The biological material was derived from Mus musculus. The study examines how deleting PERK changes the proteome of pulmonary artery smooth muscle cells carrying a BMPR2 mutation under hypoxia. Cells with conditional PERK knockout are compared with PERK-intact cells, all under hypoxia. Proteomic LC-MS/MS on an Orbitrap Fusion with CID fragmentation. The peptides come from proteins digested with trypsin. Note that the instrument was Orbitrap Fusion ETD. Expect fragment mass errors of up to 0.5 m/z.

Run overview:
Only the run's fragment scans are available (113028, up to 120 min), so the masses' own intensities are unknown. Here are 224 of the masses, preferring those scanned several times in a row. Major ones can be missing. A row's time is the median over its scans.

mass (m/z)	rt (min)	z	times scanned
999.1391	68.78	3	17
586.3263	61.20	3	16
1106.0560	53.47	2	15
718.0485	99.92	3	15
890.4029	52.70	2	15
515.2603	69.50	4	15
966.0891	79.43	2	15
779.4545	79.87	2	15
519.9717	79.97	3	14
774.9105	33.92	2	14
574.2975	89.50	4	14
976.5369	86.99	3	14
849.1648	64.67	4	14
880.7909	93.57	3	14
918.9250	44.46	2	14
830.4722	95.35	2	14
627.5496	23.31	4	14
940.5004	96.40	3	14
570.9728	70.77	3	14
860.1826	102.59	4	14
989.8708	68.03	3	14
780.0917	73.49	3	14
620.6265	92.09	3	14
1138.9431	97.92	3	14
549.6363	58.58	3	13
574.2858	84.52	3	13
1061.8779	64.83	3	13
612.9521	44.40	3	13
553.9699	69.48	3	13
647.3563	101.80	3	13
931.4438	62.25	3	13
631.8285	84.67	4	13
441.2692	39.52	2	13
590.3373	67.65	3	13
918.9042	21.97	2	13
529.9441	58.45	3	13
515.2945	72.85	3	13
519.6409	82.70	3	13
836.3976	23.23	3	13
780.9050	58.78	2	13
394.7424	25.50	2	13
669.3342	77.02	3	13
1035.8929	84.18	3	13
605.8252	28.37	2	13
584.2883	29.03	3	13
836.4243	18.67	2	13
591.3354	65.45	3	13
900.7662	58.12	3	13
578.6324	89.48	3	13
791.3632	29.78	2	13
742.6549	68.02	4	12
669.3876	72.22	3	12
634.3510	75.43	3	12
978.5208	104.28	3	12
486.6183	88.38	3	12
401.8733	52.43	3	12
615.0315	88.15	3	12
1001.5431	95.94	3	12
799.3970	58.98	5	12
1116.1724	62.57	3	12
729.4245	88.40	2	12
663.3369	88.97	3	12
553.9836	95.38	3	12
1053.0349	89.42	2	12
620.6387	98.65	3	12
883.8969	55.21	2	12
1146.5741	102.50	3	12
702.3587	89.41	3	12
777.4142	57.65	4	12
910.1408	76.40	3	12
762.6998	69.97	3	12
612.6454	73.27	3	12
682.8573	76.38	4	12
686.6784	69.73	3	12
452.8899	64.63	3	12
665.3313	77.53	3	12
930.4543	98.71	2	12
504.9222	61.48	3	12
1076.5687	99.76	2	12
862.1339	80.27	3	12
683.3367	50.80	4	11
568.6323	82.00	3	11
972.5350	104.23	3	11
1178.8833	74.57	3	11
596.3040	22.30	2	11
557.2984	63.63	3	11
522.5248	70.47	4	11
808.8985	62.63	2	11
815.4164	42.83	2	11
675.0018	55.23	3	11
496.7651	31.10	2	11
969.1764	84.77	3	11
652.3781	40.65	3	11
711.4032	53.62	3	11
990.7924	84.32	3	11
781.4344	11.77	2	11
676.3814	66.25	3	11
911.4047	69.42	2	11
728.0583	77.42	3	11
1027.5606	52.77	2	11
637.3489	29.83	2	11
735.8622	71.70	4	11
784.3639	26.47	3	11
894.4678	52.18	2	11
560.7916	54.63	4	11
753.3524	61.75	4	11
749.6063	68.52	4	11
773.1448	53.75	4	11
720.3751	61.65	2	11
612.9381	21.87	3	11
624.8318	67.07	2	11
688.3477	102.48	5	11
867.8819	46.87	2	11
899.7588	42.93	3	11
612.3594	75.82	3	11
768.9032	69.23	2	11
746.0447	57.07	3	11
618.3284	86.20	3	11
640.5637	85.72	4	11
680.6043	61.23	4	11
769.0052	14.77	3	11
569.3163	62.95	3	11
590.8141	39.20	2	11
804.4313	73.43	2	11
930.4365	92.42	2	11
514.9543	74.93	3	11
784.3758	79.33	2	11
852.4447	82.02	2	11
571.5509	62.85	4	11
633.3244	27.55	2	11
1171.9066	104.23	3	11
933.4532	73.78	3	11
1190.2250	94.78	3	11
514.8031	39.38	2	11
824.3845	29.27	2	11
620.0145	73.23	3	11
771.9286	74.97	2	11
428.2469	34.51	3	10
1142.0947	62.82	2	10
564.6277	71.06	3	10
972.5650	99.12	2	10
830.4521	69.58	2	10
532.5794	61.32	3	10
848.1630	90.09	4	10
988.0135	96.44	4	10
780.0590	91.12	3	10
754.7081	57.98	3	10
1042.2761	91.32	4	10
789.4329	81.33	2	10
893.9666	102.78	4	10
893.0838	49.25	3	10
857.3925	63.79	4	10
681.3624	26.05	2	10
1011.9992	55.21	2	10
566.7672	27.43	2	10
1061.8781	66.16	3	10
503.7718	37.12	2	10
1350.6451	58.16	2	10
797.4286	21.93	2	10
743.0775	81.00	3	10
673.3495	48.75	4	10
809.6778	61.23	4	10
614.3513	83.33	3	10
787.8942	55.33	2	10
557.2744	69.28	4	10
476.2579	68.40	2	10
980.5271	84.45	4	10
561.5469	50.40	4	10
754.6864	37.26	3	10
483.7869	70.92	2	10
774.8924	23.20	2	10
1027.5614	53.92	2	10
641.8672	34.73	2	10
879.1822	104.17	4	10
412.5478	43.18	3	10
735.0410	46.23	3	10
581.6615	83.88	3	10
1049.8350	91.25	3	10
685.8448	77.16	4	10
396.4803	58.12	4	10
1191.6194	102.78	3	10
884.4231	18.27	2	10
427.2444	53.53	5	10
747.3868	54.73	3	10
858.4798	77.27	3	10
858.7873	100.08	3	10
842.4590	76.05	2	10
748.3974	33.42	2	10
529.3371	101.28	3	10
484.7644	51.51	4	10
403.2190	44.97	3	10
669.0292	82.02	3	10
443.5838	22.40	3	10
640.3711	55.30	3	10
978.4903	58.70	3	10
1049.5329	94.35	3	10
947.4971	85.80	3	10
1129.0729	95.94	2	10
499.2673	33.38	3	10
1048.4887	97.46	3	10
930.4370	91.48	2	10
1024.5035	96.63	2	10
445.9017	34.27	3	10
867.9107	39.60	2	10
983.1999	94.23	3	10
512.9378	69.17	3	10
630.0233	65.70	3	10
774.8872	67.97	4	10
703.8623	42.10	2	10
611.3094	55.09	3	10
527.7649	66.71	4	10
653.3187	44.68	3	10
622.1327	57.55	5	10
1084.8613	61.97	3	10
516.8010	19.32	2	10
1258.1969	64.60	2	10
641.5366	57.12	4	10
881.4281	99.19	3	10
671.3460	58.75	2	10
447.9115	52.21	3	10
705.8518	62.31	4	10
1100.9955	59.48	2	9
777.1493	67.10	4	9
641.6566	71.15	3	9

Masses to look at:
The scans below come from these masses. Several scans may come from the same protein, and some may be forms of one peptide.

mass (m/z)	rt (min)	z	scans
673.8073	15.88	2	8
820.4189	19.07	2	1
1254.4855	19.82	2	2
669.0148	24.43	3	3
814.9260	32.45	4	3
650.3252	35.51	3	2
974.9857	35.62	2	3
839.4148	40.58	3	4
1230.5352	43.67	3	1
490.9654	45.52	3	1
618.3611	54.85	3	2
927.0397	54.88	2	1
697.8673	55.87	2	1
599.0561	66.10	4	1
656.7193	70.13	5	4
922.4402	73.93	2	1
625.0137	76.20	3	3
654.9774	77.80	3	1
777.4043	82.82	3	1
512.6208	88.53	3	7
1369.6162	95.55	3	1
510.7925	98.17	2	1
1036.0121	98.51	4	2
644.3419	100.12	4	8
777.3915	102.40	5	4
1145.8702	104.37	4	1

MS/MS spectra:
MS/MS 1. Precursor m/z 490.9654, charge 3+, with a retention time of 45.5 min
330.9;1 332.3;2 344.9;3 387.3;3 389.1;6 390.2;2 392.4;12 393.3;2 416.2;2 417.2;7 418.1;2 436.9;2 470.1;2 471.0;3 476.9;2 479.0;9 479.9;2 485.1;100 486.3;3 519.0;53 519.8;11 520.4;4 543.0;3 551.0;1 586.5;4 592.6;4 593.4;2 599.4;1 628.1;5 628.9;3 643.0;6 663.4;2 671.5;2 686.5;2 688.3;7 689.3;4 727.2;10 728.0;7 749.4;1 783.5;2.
Identified fragments: {"387.3": "y3", "783.5": "y7", "392.4": "y7++", "520.4": "b4", "688.3": "b6", "344.9": "b6++", "543.0": "b10++", "485.1": "prec-H2O+++", "689.3": "b6 iso1"}
Call: LSRYPAPSLVIVR
How sure: confident
Source protein: Transmembrane protein 59 (Tmem59, Q9QY73)

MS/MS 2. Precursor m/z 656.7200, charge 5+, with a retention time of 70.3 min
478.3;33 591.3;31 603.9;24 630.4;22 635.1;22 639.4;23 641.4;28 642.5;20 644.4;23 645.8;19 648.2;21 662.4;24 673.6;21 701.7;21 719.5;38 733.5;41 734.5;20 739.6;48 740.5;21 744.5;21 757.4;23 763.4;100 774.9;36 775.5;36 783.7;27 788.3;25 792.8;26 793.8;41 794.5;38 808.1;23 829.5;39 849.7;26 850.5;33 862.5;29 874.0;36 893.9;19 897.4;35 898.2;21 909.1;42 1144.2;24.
Identified fragments: {"478.3": "y4", "591.3": "y5", "662.4": "y6", "733.5": "y7", "862.5": "y8", "897.4": "y16++", "739.6": "b19+++", "1144.2": "b20++", "763.4": "b20+++", "644.4": "y6-H2O", "734.5": "y7 iso1"}
Call: ALFQDVQKPSQDEWGKTQEAMEAALAMEK
How sure: probable
Source protein: Ferritin light chain 1 (Ftl1, P29391)

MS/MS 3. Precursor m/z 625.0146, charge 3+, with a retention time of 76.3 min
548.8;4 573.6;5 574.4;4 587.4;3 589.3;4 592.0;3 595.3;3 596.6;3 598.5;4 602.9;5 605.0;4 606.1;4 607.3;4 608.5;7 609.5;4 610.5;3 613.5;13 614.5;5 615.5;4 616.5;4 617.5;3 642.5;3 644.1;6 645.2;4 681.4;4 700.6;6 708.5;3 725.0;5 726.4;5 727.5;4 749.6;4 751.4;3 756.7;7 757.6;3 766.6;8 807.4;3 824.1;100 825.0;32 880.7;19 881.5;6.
Identified fragments: {"613.5": "y5", "726.4": "y6", "824.1": "y14++", "880.7": "y15++", "614.5": "y5 iso1"}
Call: LLSGSWISFRIMAHVR
How sure: confident
Source protein: Glycine receptor subunit alpha-3 (Glra3, G5E811)

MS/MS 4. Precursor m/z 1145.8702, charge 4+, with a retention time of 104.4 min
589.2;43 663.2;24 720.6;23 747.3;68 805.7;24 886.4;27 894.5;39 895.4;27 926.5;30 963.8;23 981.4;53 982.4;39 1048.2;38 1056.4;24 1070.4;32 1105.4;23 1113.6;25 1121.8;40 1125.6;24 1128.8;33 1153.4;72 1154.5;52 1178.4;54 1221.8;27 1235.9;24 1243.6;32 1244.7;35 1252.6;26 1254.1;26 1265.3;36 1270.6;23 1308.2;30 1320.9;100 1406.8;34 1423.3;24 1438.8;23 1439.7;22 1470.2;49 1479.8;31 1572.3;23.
Identified fragments: {"589.2": "y4", "747.3": "y6", "894.5": "y7", "981.4": "y8", "1153.4": "y10", "1252.6": "y11", "1438.8": "y12", "1243.6": "y21++", "1265.3": "y33+++", "805.7": "b14++", "1048.2": "b19++", "1121.8": "b20++", "1178.4": "b21++", "1221.8": "b22++", "1572.3": "b28++", "1113.6": "b10 or y19++", "895.4": "y7 iso1", "982.4": "y8 iso1", "1154.5": "y10 iso1", "1439.7": "y12 iso1"}
Call: MLVILAFIIVFHIVSTALLFISTIDNAWWVGDSFSADLWR
How sure: probable
Source protein: Epithelial membrane protein 2 (Emp2, O88662)

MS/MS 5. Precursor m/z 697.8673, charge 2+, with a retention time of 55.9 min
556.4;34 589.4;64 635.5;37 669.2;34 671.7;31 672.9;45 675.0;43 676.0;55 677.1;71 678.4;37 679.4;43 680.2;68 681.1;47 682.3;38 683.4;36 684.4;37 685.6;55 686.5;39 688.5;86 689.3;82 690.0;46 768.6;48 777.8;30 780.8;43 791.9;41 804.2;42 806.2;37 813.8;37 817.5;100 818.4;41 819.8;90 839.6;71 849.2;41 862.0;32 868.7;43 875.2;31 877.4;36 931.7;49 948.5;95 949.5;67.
Identified fragments: {"589.4": "y5", "688.5": "y6", "817.5": "y7", "948.5": "y8", "818.4": "y7 iso1", "949.5": "y8 iso1"}
Call: NGFKMEVPFAVR
How sure: probable
Source protein: Glia-derived nexin (Serpine2, Q07235)

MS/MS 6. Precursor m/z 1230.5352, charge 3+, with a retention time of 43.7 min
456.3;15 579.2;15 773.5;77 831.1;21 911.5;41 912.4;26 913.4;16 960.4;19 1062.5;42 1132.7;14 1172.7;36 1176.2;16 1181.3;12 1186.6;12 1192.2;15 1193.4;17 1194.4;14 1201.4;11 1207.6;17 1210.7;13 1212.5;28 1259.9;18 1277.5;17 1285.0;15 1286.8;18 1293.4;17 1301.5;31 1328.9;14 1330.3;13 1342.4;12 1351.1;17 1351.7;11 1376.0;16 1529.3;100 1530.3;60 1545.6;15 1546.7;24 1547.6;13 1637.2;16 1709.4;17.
Identified fragments: {"911.5": "y8", "456.3": "y8++", "1545.6": "y14", "773.5": "y14++", "831.1": "y15++", "960.4": "y18++", "1062.5": "y20++", "1172.7": "y22++", "1301.5": "y24++", "1351.1": "y25++", "1529.3": "y28++", "1637.2": "y30++", "1709.4": "y32++", "912.4": "y8 iso1"}
Call: QGSGSSQPMEVQ(deam)EGYGFGSDDPYSSAEPHVSGMKR
How sure: unlikely
Close rivals: QGSGSSQ(deam)PMEVQEGYGFGSDDPYSSAEPHVSGMKR (unlikely)
Source protein: Transcription intermediary factor 1-beta (Trim28, Q62318), if the peptide is right

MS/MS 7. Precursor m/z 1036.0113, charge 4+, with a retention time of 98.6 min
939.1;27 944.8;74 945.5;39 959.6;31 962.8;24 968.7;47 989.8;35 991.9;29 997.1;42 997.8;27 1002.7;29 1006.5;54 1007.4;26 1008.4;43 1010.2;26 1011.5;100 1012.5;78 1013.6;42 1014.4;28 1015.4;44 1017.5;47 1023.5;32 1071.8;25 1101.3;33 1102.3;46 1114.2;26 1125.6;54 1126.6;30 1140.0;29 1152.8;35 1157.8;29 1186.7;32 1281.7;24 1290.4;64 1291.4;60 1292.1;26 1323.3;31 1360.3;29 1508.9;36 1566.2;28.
Identified fragments: {"1011.5": "y9", "1125.6": "y10", "1017.5": "b9", "944.8": "b24+++", "1008.4": "b18++ or y26+++", "1012.5": "y9 iso1", "1126.6": "y10 iso1"}
Call: GMQYSHSIITNLLYHVTGWTDWNLALNPEGGPNWVR isolated at M+1
How sure: possible
Close rivals: GMQYSHSIITNLLYHVTGWTDWN(deam)LALNPEGGPNWVR (unlikely)
Source protein: Lysosomal acid glucosylceramidase (Gba1, P17439), if the peptide is right

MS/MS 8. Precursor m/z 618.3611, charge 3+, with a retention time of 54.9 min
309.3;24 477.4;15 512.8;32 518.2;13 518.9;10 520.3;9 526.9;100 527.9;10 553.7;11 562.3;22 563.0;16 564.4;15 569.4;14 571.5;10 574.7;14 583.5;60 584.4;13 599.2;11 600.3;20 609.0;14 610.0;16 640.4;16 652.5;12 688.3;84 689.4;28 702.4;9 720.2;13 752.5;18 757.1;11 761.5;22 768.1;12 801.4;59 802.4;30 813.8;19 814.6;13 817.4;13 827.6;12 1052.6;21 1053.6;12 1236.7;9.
Identified fragments: {"520.3": "y4", "309.3": "y5++", "688.3": "y6", "801.4": "y7", "813.8": "y14++", "477.4": "b8++", "1052.6": "b9", "526.9": "b9++", "583.5": "b10++", "1236.7": "b11", "600.3": "y5-NH3", "563.0": "y10-H2O++", "610.0": "b11-H2O++", "569.4": "a5", "689.4": "y6 iso1", "802.4": "y7 iso1", "1053.6": "b9 iso1"}
Call: LLIEQNKNVIAPLMTR
How sure: confident
Source protein: Procollagen-lysine,2-oxoglutarate 5-dioxygenase 1 (Plod1, Q9R0E2)

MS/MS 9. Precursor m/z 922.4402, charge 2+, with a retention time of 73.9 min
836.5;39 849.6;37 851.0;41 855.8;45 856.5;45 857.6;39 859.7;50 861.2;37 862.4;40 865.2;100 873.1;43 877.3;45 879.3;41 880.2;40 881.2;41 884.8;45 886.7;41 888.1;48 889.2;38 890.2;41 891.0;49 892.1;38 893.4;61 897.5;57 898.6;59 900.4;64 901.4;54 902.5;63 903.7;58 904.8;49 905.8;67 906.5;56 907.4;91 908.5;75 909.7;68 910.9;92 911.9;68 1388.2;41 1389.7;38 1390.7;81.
Identified fragments: {"906.5": "b8"}
Call: HNPTETILFMGQVMEP
How sure: possible
Source protein: Plasminogen activator inhibitor 1 (Serpine1, P22777), if the peptide is right

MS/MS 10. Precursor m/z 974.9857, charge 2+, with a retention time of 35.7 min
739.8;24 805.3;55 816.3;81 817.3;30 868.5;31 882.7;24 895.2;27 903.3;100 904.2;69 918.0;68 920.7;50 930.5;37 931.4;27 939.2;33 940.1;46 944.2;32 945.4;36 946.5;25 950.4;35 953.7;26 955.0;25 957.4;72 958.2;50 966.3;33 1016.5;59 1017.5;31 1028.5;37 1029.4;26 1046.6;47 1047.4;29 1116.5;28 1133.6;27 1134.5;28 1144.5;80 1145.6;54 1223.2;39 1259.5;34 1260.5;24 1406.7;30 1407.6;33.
Identified fragments: {"816.3": "y7", "903.3": "y8", "1016.5": "y9", "1144.5": "y10", "1259.5": "y11", "1406.7": "y12", "805.3": "b7", "1046.6": "b9", "1133.6": "b10", "1028.5": "b9-H2O", "1116.5": "b10-NH3", "966.3": "prec-H2O++", "817.3": "y7 iso1", "904.2": "y8 iso1", "1017.5": "y9 iso1", "1029.4": "b9-H2O iso1", "1047.4": "b9 iso1", "1145.6": "y10 iso1", "1260.5": "y11 iso1"}
Call: DVAKEFDKLSPEESQAR
How sure: probable
Source protein: Reticulocalbin-3 (Rcn3, Q8BH97)

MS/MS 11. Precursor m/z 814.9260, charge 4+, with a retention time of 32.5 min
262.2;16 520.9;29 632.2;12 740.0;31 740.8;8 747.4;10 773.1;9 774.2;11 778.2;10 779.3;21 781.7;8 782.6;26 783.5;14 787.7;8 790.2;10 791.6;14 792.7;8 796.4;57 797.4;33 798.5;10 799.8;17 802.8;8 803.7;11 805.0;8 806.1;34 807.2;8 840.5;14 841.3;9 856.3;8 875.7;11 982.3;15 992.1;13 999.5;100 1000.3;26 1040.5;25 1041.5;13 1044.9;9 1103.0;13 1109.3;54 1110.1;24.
Identified fragments: {"262.2": "y2", "632.2": "y6", "747.4": "y7", "1040.5": "y10", "520.9": "y10++", "982.3": "y18++", "840.5": "b7", "791.6": "b14++", "856.3": "b15++", "1044.9": "b18++", "1109.3": "b19++", "740.0": "b19+++", "999.5": "b27+++", "782.6": "b14-H2O++", "774.2": "y14++ or y21+++", "841.3": "b7 iso1", "1041.5": "y10 iso1"}
Call: KRPEVTEPEEVASEEKLHKPPVDVGVDSR
How sure: probable
Source protein: Monocarboxylate transporter 4 (Slc16a3, P57787)

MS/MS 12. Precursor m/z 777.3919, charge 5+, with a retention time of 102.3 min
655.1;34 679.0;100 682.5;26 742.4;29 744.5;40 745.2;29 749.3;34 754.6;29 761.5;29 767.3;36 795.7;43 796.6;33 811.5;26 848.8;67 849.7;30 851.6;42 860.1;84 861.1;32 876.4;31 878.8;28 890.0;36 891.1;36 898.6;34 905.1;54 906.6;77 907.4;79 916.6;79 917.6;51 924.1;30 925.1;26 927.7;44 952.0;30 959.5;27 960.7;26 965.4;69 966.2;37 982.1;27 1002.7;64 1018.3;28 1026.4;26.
Identified fragments: {"682.5": "y12++", "952.0": "y17++", "1002.7": "y18++", "1026.4": "b18++", "982.1": "b17-H2O++", "905.1": "b15++ or y8"}
Call: IQLLEEELDRAQEQLATALQNLEEAEKAADESER
How sure: possible
Source protein: Tropomyosin alpha-4 chain (Tpm4, Q6IRU2), if the peptide is right

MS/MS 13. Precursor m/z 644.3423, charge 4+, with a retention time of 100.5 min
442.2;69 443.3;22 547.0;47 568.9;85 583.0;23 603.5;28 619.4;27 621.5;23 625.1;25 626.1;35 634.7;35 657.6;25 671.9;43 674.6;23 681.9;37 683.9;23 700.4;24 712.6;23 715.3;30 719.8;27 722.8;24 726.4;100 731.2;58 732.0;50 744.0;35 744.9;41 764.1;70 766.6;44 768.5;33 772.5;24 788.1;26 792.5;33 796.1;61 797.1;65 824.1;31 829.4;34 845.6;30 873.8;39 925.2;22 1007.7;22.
Identified fragments: {"442.2": "y4", "700.4": "y6", "829.4": "y7", "731.2": "y12++", "796.1": "y13++", "845.6": "y14++", "671.9": "y17+++", "726.4": "y18+++", "797.1": "y20+++", "772.5": "b7", "824.1": "b14++", "873.8": "b15++", "443.3": "y4 iso1"}
Call: DAVIYPILVEFTREVEEEPGLR
How sure: confident
Source protein: Hypoxia up-regulated protein 1 (Hyou1, Q9JKR6)

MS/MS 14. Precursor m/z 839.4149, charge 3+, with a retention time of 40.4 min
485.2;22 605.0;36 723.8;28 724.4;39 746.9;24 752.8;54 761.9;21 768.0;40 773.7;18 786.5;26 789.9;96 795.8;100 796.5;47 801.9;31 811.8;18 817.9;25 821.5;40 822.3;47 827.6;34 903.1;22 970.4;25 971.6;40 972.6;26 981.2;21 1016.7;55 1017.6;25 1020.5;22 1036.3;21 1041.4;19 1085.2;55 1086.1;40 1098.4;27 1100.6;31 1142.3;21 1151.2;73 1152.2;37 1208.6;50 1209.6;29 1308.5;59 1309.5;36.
Identified fragments: {"485.2": "y4", "1208.6": "y11", "605.0": "y11++", "773.7": "y15++", "903.1": "y17++", "971.6": "y18++", "1036.3": "y19++", "1100.6": "y20++", "1151.2": "y21++", "768.0": "y21+++", "970.4": "b8", "1041.4": "b9", "1098.4": "b10", "1308.5": "b12", "817.9": "b15++", "981.2": "b18++", "1016.7": "b19++", "1085.2": "b20++", "723.8": "b20+++", "752.8": "b21+++", "795.8": "b22+++", "1142.3": "y21-H2O++", "1209.6": "y11 iso1", "1309.5": "b12 iso1"}
Call: SQTEEHEEAGPLPTKVNLAHSEI
How sure: confident
Source protein: Transmembrane protein 59 (Tmem59, Q9QY73)

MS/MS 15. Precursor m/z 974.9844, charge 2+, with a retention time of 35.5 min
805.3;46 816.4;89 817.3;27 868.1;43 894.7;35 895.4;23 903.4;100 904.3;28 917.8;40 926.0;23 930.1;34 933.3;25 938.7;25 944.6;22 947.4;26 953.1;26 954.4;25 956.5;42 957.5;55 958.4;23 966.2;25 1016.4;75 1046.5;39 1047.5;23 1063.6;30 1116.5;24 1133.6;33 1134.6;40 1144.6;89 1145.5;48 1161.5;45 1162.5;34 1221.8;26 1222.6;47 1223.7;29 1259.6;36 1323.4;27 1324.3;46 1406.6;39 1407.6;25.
The same precursor as scan 10 and at about the same time. Recurring here: scan 10's b9, b10, y7, y8, y9, y10, y11 and y12.
Identified fragments: {"816.4": "y7", "903.4": "y8", "1016.4": "y9", "1144.6": "y10", "1259.6": "y11", "1406.6": "y12", "868.1": "y15++", "805.3": "b7", "933.3": "b8", "1046.5": "b9", "1133.6": "b10", "1116.5": "b10-NH3", "966.2": "prec-H2O++", "817.3": "y7 iso1", "904.3": "y8 iso1", "1047.5": "b9 iso1", "1145.5": "y10 iso1", "1407.6": "y12 iso1"}
Call: DVAKEFDKLSPEESQAR
How sure: confident
Source protein: Reticulocalbin-3 (Rcn3, Q8BH97)

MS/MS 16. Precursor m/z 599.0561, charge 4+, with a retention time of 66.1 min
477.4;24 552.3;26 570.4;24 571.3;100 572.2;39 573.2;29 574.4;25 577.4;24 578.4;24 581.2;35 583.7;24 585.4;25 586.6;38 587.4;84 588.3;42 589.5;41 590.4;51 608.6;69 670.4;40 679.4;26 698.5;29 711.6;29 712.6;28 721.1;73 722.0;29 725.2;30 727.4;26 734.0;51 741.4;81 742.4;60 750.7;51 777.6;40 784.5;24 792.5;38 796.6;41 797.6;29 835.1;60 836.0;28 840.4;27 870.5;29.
Identified fragments: {"670.4": "y5", "741.4": "y6", "721.1": "y11++", "777.6": "y12++", "835.1": "y13++", "608.6": "y15+++", "750.7": "y19+++", "571.3": "b6", "840.4": "b9", "477.4": "b10++", "734.0": "b14++", "572.2": "b6 iso1"}
Call: GSLKGQPGDIFHQTWANYFVK
How sure: confident
Source protein: Lysosomal acid glucosylceramidase (Gba1, P17439)

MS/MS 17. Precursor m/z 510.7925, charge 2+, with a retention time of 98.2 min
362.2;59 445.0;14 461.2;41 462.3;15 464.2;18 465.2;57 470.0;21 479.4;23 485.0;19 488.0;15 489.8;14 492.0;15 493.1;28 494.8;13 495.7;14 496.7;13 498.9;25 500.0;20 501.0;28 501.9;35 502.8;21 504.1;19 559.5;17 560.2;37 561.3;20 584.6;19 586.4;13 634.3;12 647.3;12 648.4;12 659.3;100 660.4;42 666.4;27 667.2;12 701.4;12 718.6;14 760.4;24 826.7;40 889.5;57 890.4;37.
Identified fragments: {"362.2": "y3", "461.2": "y4", "647.3": "y5", "560.2": "b4", "659.3": "b5", "760.4": "b6", "889.5": "b7", "501.9": "prec-H2O++", "462.3": "y4 iso1", "660.4": "b5 iso1", "890.4": "b7 iso1"}
Call: LLFWVTEI
How sure: confident
Source protein: Nucleoporin Nup37 (Nup37, Q9CWU9)

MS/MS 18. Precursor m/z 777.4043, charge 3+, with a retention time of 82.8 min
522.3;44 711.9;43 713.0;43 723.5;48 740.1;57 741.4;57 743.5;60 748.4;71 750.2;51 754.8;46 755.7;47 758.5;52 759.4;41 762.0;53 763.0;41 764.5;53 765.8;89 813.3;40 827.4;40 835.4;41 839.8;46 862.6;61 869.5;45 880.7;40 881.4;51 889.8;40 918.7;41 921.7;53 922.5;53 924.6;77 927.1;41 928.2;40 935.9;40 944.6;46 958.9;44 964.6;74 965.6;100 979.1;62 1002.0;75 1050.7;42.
Identified fragments: {"522.3": "y4", "869.5": "y7", "827.4": "y14++", "1002.0": "y17++", "944.6": "y16++ or b17-H2O++"}
Call: LSQNSFTC(cam)IPEAIFSLPHLR
How sure: probable
Source protein: Leucine-rich repeat serine/threonine-protein kinase 2 (Lrrk2, Q5S006)

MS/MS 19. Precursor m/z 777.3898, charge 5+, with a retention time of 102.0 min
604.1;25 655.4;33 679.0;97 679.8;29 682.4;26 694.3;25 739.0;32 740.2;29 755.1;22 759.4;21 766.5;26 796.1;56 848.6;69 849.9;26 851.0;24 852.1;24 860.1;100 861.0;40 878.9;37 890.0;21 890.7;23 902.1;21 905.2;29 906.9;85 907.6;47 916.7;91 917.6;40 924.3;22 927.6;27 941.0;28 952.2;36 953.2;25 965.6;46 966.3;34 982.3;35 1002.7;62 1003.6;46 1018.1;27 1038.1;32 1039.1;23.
Identified fragments: {"682.4": "y12++", "952.2": "y17++", "1002.7": "y18++", "1038.1": "y19++", "848.6": "b14++"}
Call: IQLLEEELDRAQEQLATALQNLEEAEKAADESER
How sure: probable
Source protein: Tropomyosin alpha-4 chain (Tpm4, Q6IRU2)

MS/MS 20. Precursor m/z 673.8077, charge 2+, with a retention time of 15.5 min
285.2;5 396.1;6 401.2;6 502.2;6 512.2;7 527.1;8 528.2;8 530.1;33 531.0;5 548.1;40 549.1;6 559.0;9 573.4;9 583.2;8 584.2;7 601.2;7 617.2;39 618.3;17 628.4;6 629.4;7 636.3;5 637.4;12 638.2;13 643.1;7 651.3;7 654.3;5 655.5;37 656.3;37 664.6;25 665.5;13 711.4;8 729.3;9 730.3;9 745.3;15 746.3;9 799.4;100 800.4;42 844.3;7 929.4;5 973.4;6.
Identified fragments: {"502.2": "y5", "799.4": "y8", "559.0": "y11++", "548.1": "b5", "530.1": "b5-H2O", "617.2": "b6-H2O", "664.6": "prec-H2O++", "531.0": "b5-H2O iso1", "549.1": "b5 iso1", "618.3": "b6-H2O iso1", "800.4": "y8 iso1"}
Call: TEDDSSLPPGSNK
How sure: probable
Source protein: Protocadherin beta-1 (Pcdhb1, Q91Y08)

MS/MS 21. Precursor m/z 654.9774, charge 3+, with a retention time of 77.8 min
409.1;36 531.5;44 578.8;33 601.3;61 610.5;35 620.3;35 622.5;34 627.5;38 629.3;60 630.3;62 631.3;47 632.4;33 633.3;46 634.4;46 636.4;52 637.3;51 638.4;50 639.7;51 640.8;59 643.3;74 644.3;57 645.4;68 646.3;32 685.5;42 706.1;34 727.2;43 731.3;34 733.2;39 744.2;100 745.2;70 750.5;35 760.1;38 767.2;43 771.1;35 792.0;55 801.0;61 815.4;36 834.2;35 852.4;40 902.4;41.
Identified fragments: {"409.1": "y3", "629.3": "y5", "744.2": "y6", "815.4": "y7", "902.4": "y8", "531.5": "b9++", "610.5": "b11++"}
Call: LWSNFWGGLSADGYYAR
How sure: probable
Source protein: Procollagen-lysine,2-oxoglutarate 5-dioxygenase 1 (Plod1, Q9R0E2)

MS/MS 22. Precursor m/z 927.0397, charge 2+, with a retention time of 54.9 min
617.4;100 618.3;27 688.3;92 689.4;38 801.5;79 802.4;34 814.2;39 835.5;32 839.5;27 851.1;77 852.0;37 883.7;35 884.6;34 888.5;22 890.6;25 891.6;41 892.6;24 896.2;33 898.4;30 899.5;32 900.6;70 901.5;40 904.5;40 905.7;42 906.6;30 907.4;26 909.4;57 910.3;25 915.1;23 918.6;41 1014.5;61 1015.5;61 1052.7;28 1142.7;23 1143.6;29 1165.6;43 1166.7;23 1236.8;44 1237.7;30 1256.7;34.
The same neutral mass as scan 8, at another charge and at about the same time. The peaks in common include scan 8's b9, b11, y6, y7 and y14++.
Identified fragments: {"617.4": "y5", "688.3": "y6", "801.5": "y7", "900.6": "y8", "1014.5": "y9", "1142.7": "y10", "1256.7": "y11", "814.2": "y14++", "839.5": "b7", "1052.7": "b9", "1165.6": "b10", "1236.8": "b11", "618.3": "y5 iso1", "689.4": "y6 iso1", "802.4": "y7 iso1", "901.5": "y8 iso1", "1166.7": "b10 iso1", "1237.7": "b11 iso1"}
Call: LLIEQNKNVIAPLMTR
How sure: confident
Source protein: Procollagen-lysine,2-oxoglutarate 5-dioxygenase 1 (Plod1, Q9R0E2)

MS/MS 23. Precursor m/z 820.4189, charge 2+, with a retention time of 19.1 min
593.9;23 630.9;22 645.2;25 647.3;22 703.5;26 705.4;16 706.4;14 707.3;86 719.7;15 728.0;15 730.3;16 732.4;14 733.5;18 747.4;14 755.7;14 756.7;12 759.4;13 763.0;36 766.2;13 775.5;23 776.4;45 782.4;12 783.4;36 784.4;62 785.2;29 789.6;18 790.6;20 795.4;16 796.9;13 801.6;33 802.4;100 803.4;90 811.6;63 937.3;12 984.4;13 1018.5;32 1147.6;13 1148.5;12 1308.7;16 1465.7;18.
Identified fragments: {"647.3": "y6", "775.5": "y7", "1018.5": "y9", "1147.6": "y10", "630.9": "y11++", "763.0": "y13++", "1465.7": "b13", "733.5": "b13++", "703.5": "y12-H2O++", "811.6": "prec-H2O++", "1148.5": "y10 iso1"}
Call: DTYLENEKLSSGKR
How sure: confident
Source protein: Dolichyl-diphosphooligosaccharide--protein glycosyltransferase subunit 1 (Rpn1, Q91YQ5)

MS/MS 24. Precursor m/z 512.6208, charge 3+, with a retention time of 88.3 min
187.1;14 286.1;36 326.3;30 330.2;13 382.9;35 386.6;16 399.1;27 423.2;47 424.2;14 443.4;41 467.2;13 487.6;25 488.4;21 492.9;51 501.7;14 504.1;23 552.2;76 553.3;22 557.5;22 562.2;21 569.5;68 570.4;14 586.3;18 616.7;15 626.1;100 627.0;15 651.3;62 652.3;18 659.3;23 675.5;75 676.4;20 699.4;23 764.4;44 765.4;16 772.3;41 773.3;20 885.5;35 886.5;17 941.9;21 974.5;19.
Identified fragments: {"423.2": "y3", "552.2": "y4", "651.3": "y5", "326.3": "y5++", "764.4": "y6", "382.9": "y6++", "974.5": "y8", "487.6": "y8++", "569.5": "y9++", "626.1": "y10++", "675.5": "y11++", "187.1": "b2", "286.1": "b3", "399.1": "b4", "562.2": "b5", "659.3": "b6", "330.2": "b6++", "772.3": "b7", "386.6": "b7++", "885.5": "b8", "443.4": "b8++", "492.9": "b9++", "557.5": "b10++", "424.2": "y3 iso1", "553.3": "y4 iso1", "652.3": "y5 iso1", "765.4": "y6 iso1", "773.3": "b7 iso1", "886.5": "b8 iso1"}
Call: DAVIYPILVEFTR
How sure: confident
Source protein: Hypoxia up-regulated protein 1 (Hyou1, Q9JKR6)

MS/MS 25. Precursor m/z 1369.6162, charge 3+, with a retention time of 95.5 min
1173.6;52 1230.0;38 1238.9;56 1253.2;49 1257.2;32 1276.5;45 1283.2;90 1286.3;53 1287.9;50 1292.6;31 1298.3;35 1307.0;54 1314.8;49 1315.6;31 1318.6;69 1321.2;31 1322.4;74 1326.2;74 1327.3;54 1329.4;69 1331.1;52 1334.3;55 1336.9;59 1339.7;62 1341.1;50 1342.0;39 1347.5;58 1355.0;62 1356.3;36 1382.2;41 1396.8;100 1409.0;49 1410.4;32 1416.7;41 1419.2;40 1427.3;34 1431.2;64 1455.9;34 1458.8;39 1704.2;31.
Identified fragments: nothing assigned
Call: not identified

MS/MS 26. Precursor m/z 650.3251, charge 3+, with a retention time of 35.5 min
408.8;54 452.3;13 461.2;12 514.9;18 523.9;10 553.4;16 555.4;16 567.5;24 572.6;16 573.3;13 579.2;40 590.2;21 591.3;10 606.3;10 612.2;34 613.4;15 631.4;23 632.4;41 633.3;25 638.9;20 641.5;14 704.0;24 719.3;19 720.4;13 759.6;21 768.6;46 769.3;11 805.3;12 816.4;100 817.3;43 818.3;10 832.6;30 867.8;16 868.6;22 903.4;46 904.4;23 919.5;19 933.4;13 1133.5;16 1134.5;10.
The same neutral mass as scan 15, at another charge and at about the same time. The peaks in common include that scan's b7, b8, b10, y7, y8 and y15++.
Identified fragments: {"461.2": "y4", "590.2": "y5", "719.3": "y6", "816.4": "y7", "408.8": "y7++", "903.4": "y8", "452.3": "y8++", "704.0": "y12++", "768.6": "y13++", "832.6": "y14++", "555.4": "y14+++", "867.8": "y15++", "579.2": "y15+++", "612.2": "y16+++", "805.3": "b7", "933.4": "b8", "523.9": "b9++", "1133.5": "b10", "567.5": "b10++", "514.9": "b9-H2O++", "591.3": "y5 iso1", "817.3": "y7 iso1", "904.4": "y8 iso1", "1134.5": "b10 iso1"}
Call: DVAKEFDKLSPEESQAR
How sure: confident
Source protein: Reticulocalbin-3 (Rcn3, Q8BH97)

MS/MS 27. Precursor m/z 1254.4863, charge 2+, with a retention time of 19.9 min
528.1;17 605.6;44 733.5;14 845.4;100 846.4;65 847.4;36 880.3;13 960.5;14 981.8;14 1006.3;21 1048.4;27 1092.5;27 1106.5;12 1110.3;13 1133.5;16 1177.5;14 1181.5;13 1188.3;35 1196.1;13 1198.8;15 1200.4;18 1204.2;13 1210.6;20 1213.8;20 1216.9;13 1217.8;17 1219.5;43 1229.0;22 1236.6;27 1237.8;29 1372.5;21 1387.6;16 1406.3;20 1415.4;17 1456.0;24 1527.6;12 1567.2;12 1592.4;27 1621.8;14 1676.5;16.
Identified fragments: nothing assigned
Call: unassigned

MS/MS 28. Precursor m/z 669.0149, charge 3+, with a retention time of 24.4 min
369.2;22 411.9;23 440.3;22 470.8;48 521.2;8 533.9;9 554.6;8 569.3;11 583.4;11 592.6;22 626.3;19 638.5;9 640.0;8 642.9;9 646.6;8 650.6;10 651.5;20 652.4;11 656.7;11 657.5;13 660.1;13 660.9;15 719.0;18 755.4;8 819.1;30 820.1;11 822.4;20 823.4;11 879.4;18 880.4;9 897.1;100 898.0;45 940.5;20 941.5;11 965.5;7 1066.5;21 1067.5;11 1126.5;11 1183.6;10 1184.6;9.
Identified fragments: {"369.2": "y3", "822.4": "y8", "411.9": "y8++", "879.4": "y9", "719.0": "y15++", "897.1": "y18++", "569.3": "b5", "1126.5": "b11", "1183.6": "b12", "819.1": "b17++", "554.6": "b11-H2O++", "583.4": "b12-H2O++", "440.3": "y4 or y9++", "823.4": "y8 iso1", "880.4": "y9 iso1", "1184.6": "b12 iso1"}
Call: IVAERPGTNSTGPGPMAPPR
How sure: probable
Source protein: Transcription intermediary factor 1-beta (Trim28, Q62318)

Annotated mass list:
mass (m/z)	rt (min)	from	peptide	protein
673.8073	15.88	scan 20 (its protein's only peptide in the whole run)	TEDDSSLPPGSNK	Pcdhb1 (rests on one peptide)
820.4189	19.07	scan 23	DTYLENEKLSSGKR	Rpn1
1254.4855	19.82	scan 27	unknown	-
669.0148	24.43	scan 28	IVAERPGTNSTGPGPMAPPR	Trim28
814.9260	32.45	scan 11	KRPEVTEPEEVASEEKLHKPPVDVGVDSR	Slc16a3
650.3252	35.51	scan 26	DVAKEFDKLSPEESQAR	Rcn3
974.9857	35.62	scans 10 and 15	DVAKEFDKLSPEESQAR	Rcn3
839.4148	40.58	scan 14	SQTEEHEEAGPLPTKVNLAHSEI	Tmem59
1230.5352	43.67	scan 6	QGSGSSQPMEVQ(deam)EGYGFGSDDPYSSAEPHVSGMKR (only a guess)	Trim28, if the peptide is right
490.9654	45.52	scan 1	LSRYPAPSLVIVR	Tmem59
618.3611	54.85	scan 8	LLIEQNKNVIAPLMTR	Plod1
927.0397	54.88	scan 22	LLIEQNKNVIAPLMTR	Plod1
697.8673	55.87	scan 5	NGFKMEVPFAVR	Serpine2
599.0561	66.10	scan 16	GSLKGQPGDIFHQTWANYFVK	Gba1
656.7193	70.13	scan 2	ALFQDVQKPSQDEWGKTQEAMEAALAMEK	Ftl1
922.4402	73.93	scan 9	HNPTETILFMGQVMEP (uncertain)	Serpine1, if the peptide is right
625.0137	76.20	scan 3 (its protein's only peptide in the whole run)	LLSGSWISFRIMAHVR	Glra3 (rests on one peptide)
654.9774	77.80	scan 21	LWSNFWGGLSADGYYAR	Plod1
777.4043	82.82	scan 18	LSQNSFTC(cam)IPEAIFSLPHLR	Lrrk2
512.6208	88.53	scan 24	DAVIYPILVEFTR	Hyou1
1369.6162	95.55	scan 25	unknown	-
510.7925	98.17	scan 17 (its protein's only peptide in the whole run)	LLFWVTEI	Nup37 (rests on one peptide)
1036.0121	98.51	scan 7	GMQYSHSIITNLLYHVTGWTDWNLALNPEGGPNWVR isolated at M+1 (only a guess)	Gba1, if the peptide is right
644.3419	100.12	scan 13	DAVIYPILVEFTREVEEEPGLR	Hyou1
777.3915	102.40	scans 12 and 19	IQLLEEELDRAQEQLATALQNLEEAEKAADESER	Tpm4
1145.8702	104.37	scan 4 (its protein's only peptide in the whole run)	MLVILAFIIVFHIVSTALLFISTIDNAWWVGDSFSADLWR	Emp2 (rests on one peptide)

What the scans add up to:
- Scans 1 and 14: 2 peptides of Transmembrane protein 59 (Tmem59, Q9QY73). These scans cover residues 288-323 of its 323 residues.
- Scans 8, 21 and 22: 2 peptides of Procollagen-lysine,2-oxoglutarate 5-dioxygenase 1 (Plod1, Q9R0E2). These scans cover residues 396-411 and 415-431 of its 728 residues.
- Scans 13 and 24: 2 peptides of Hypoxia up-regulated protein 1 (Hyou1, Q9JKR6). These scans cover residues 439-460 of its 999 residues.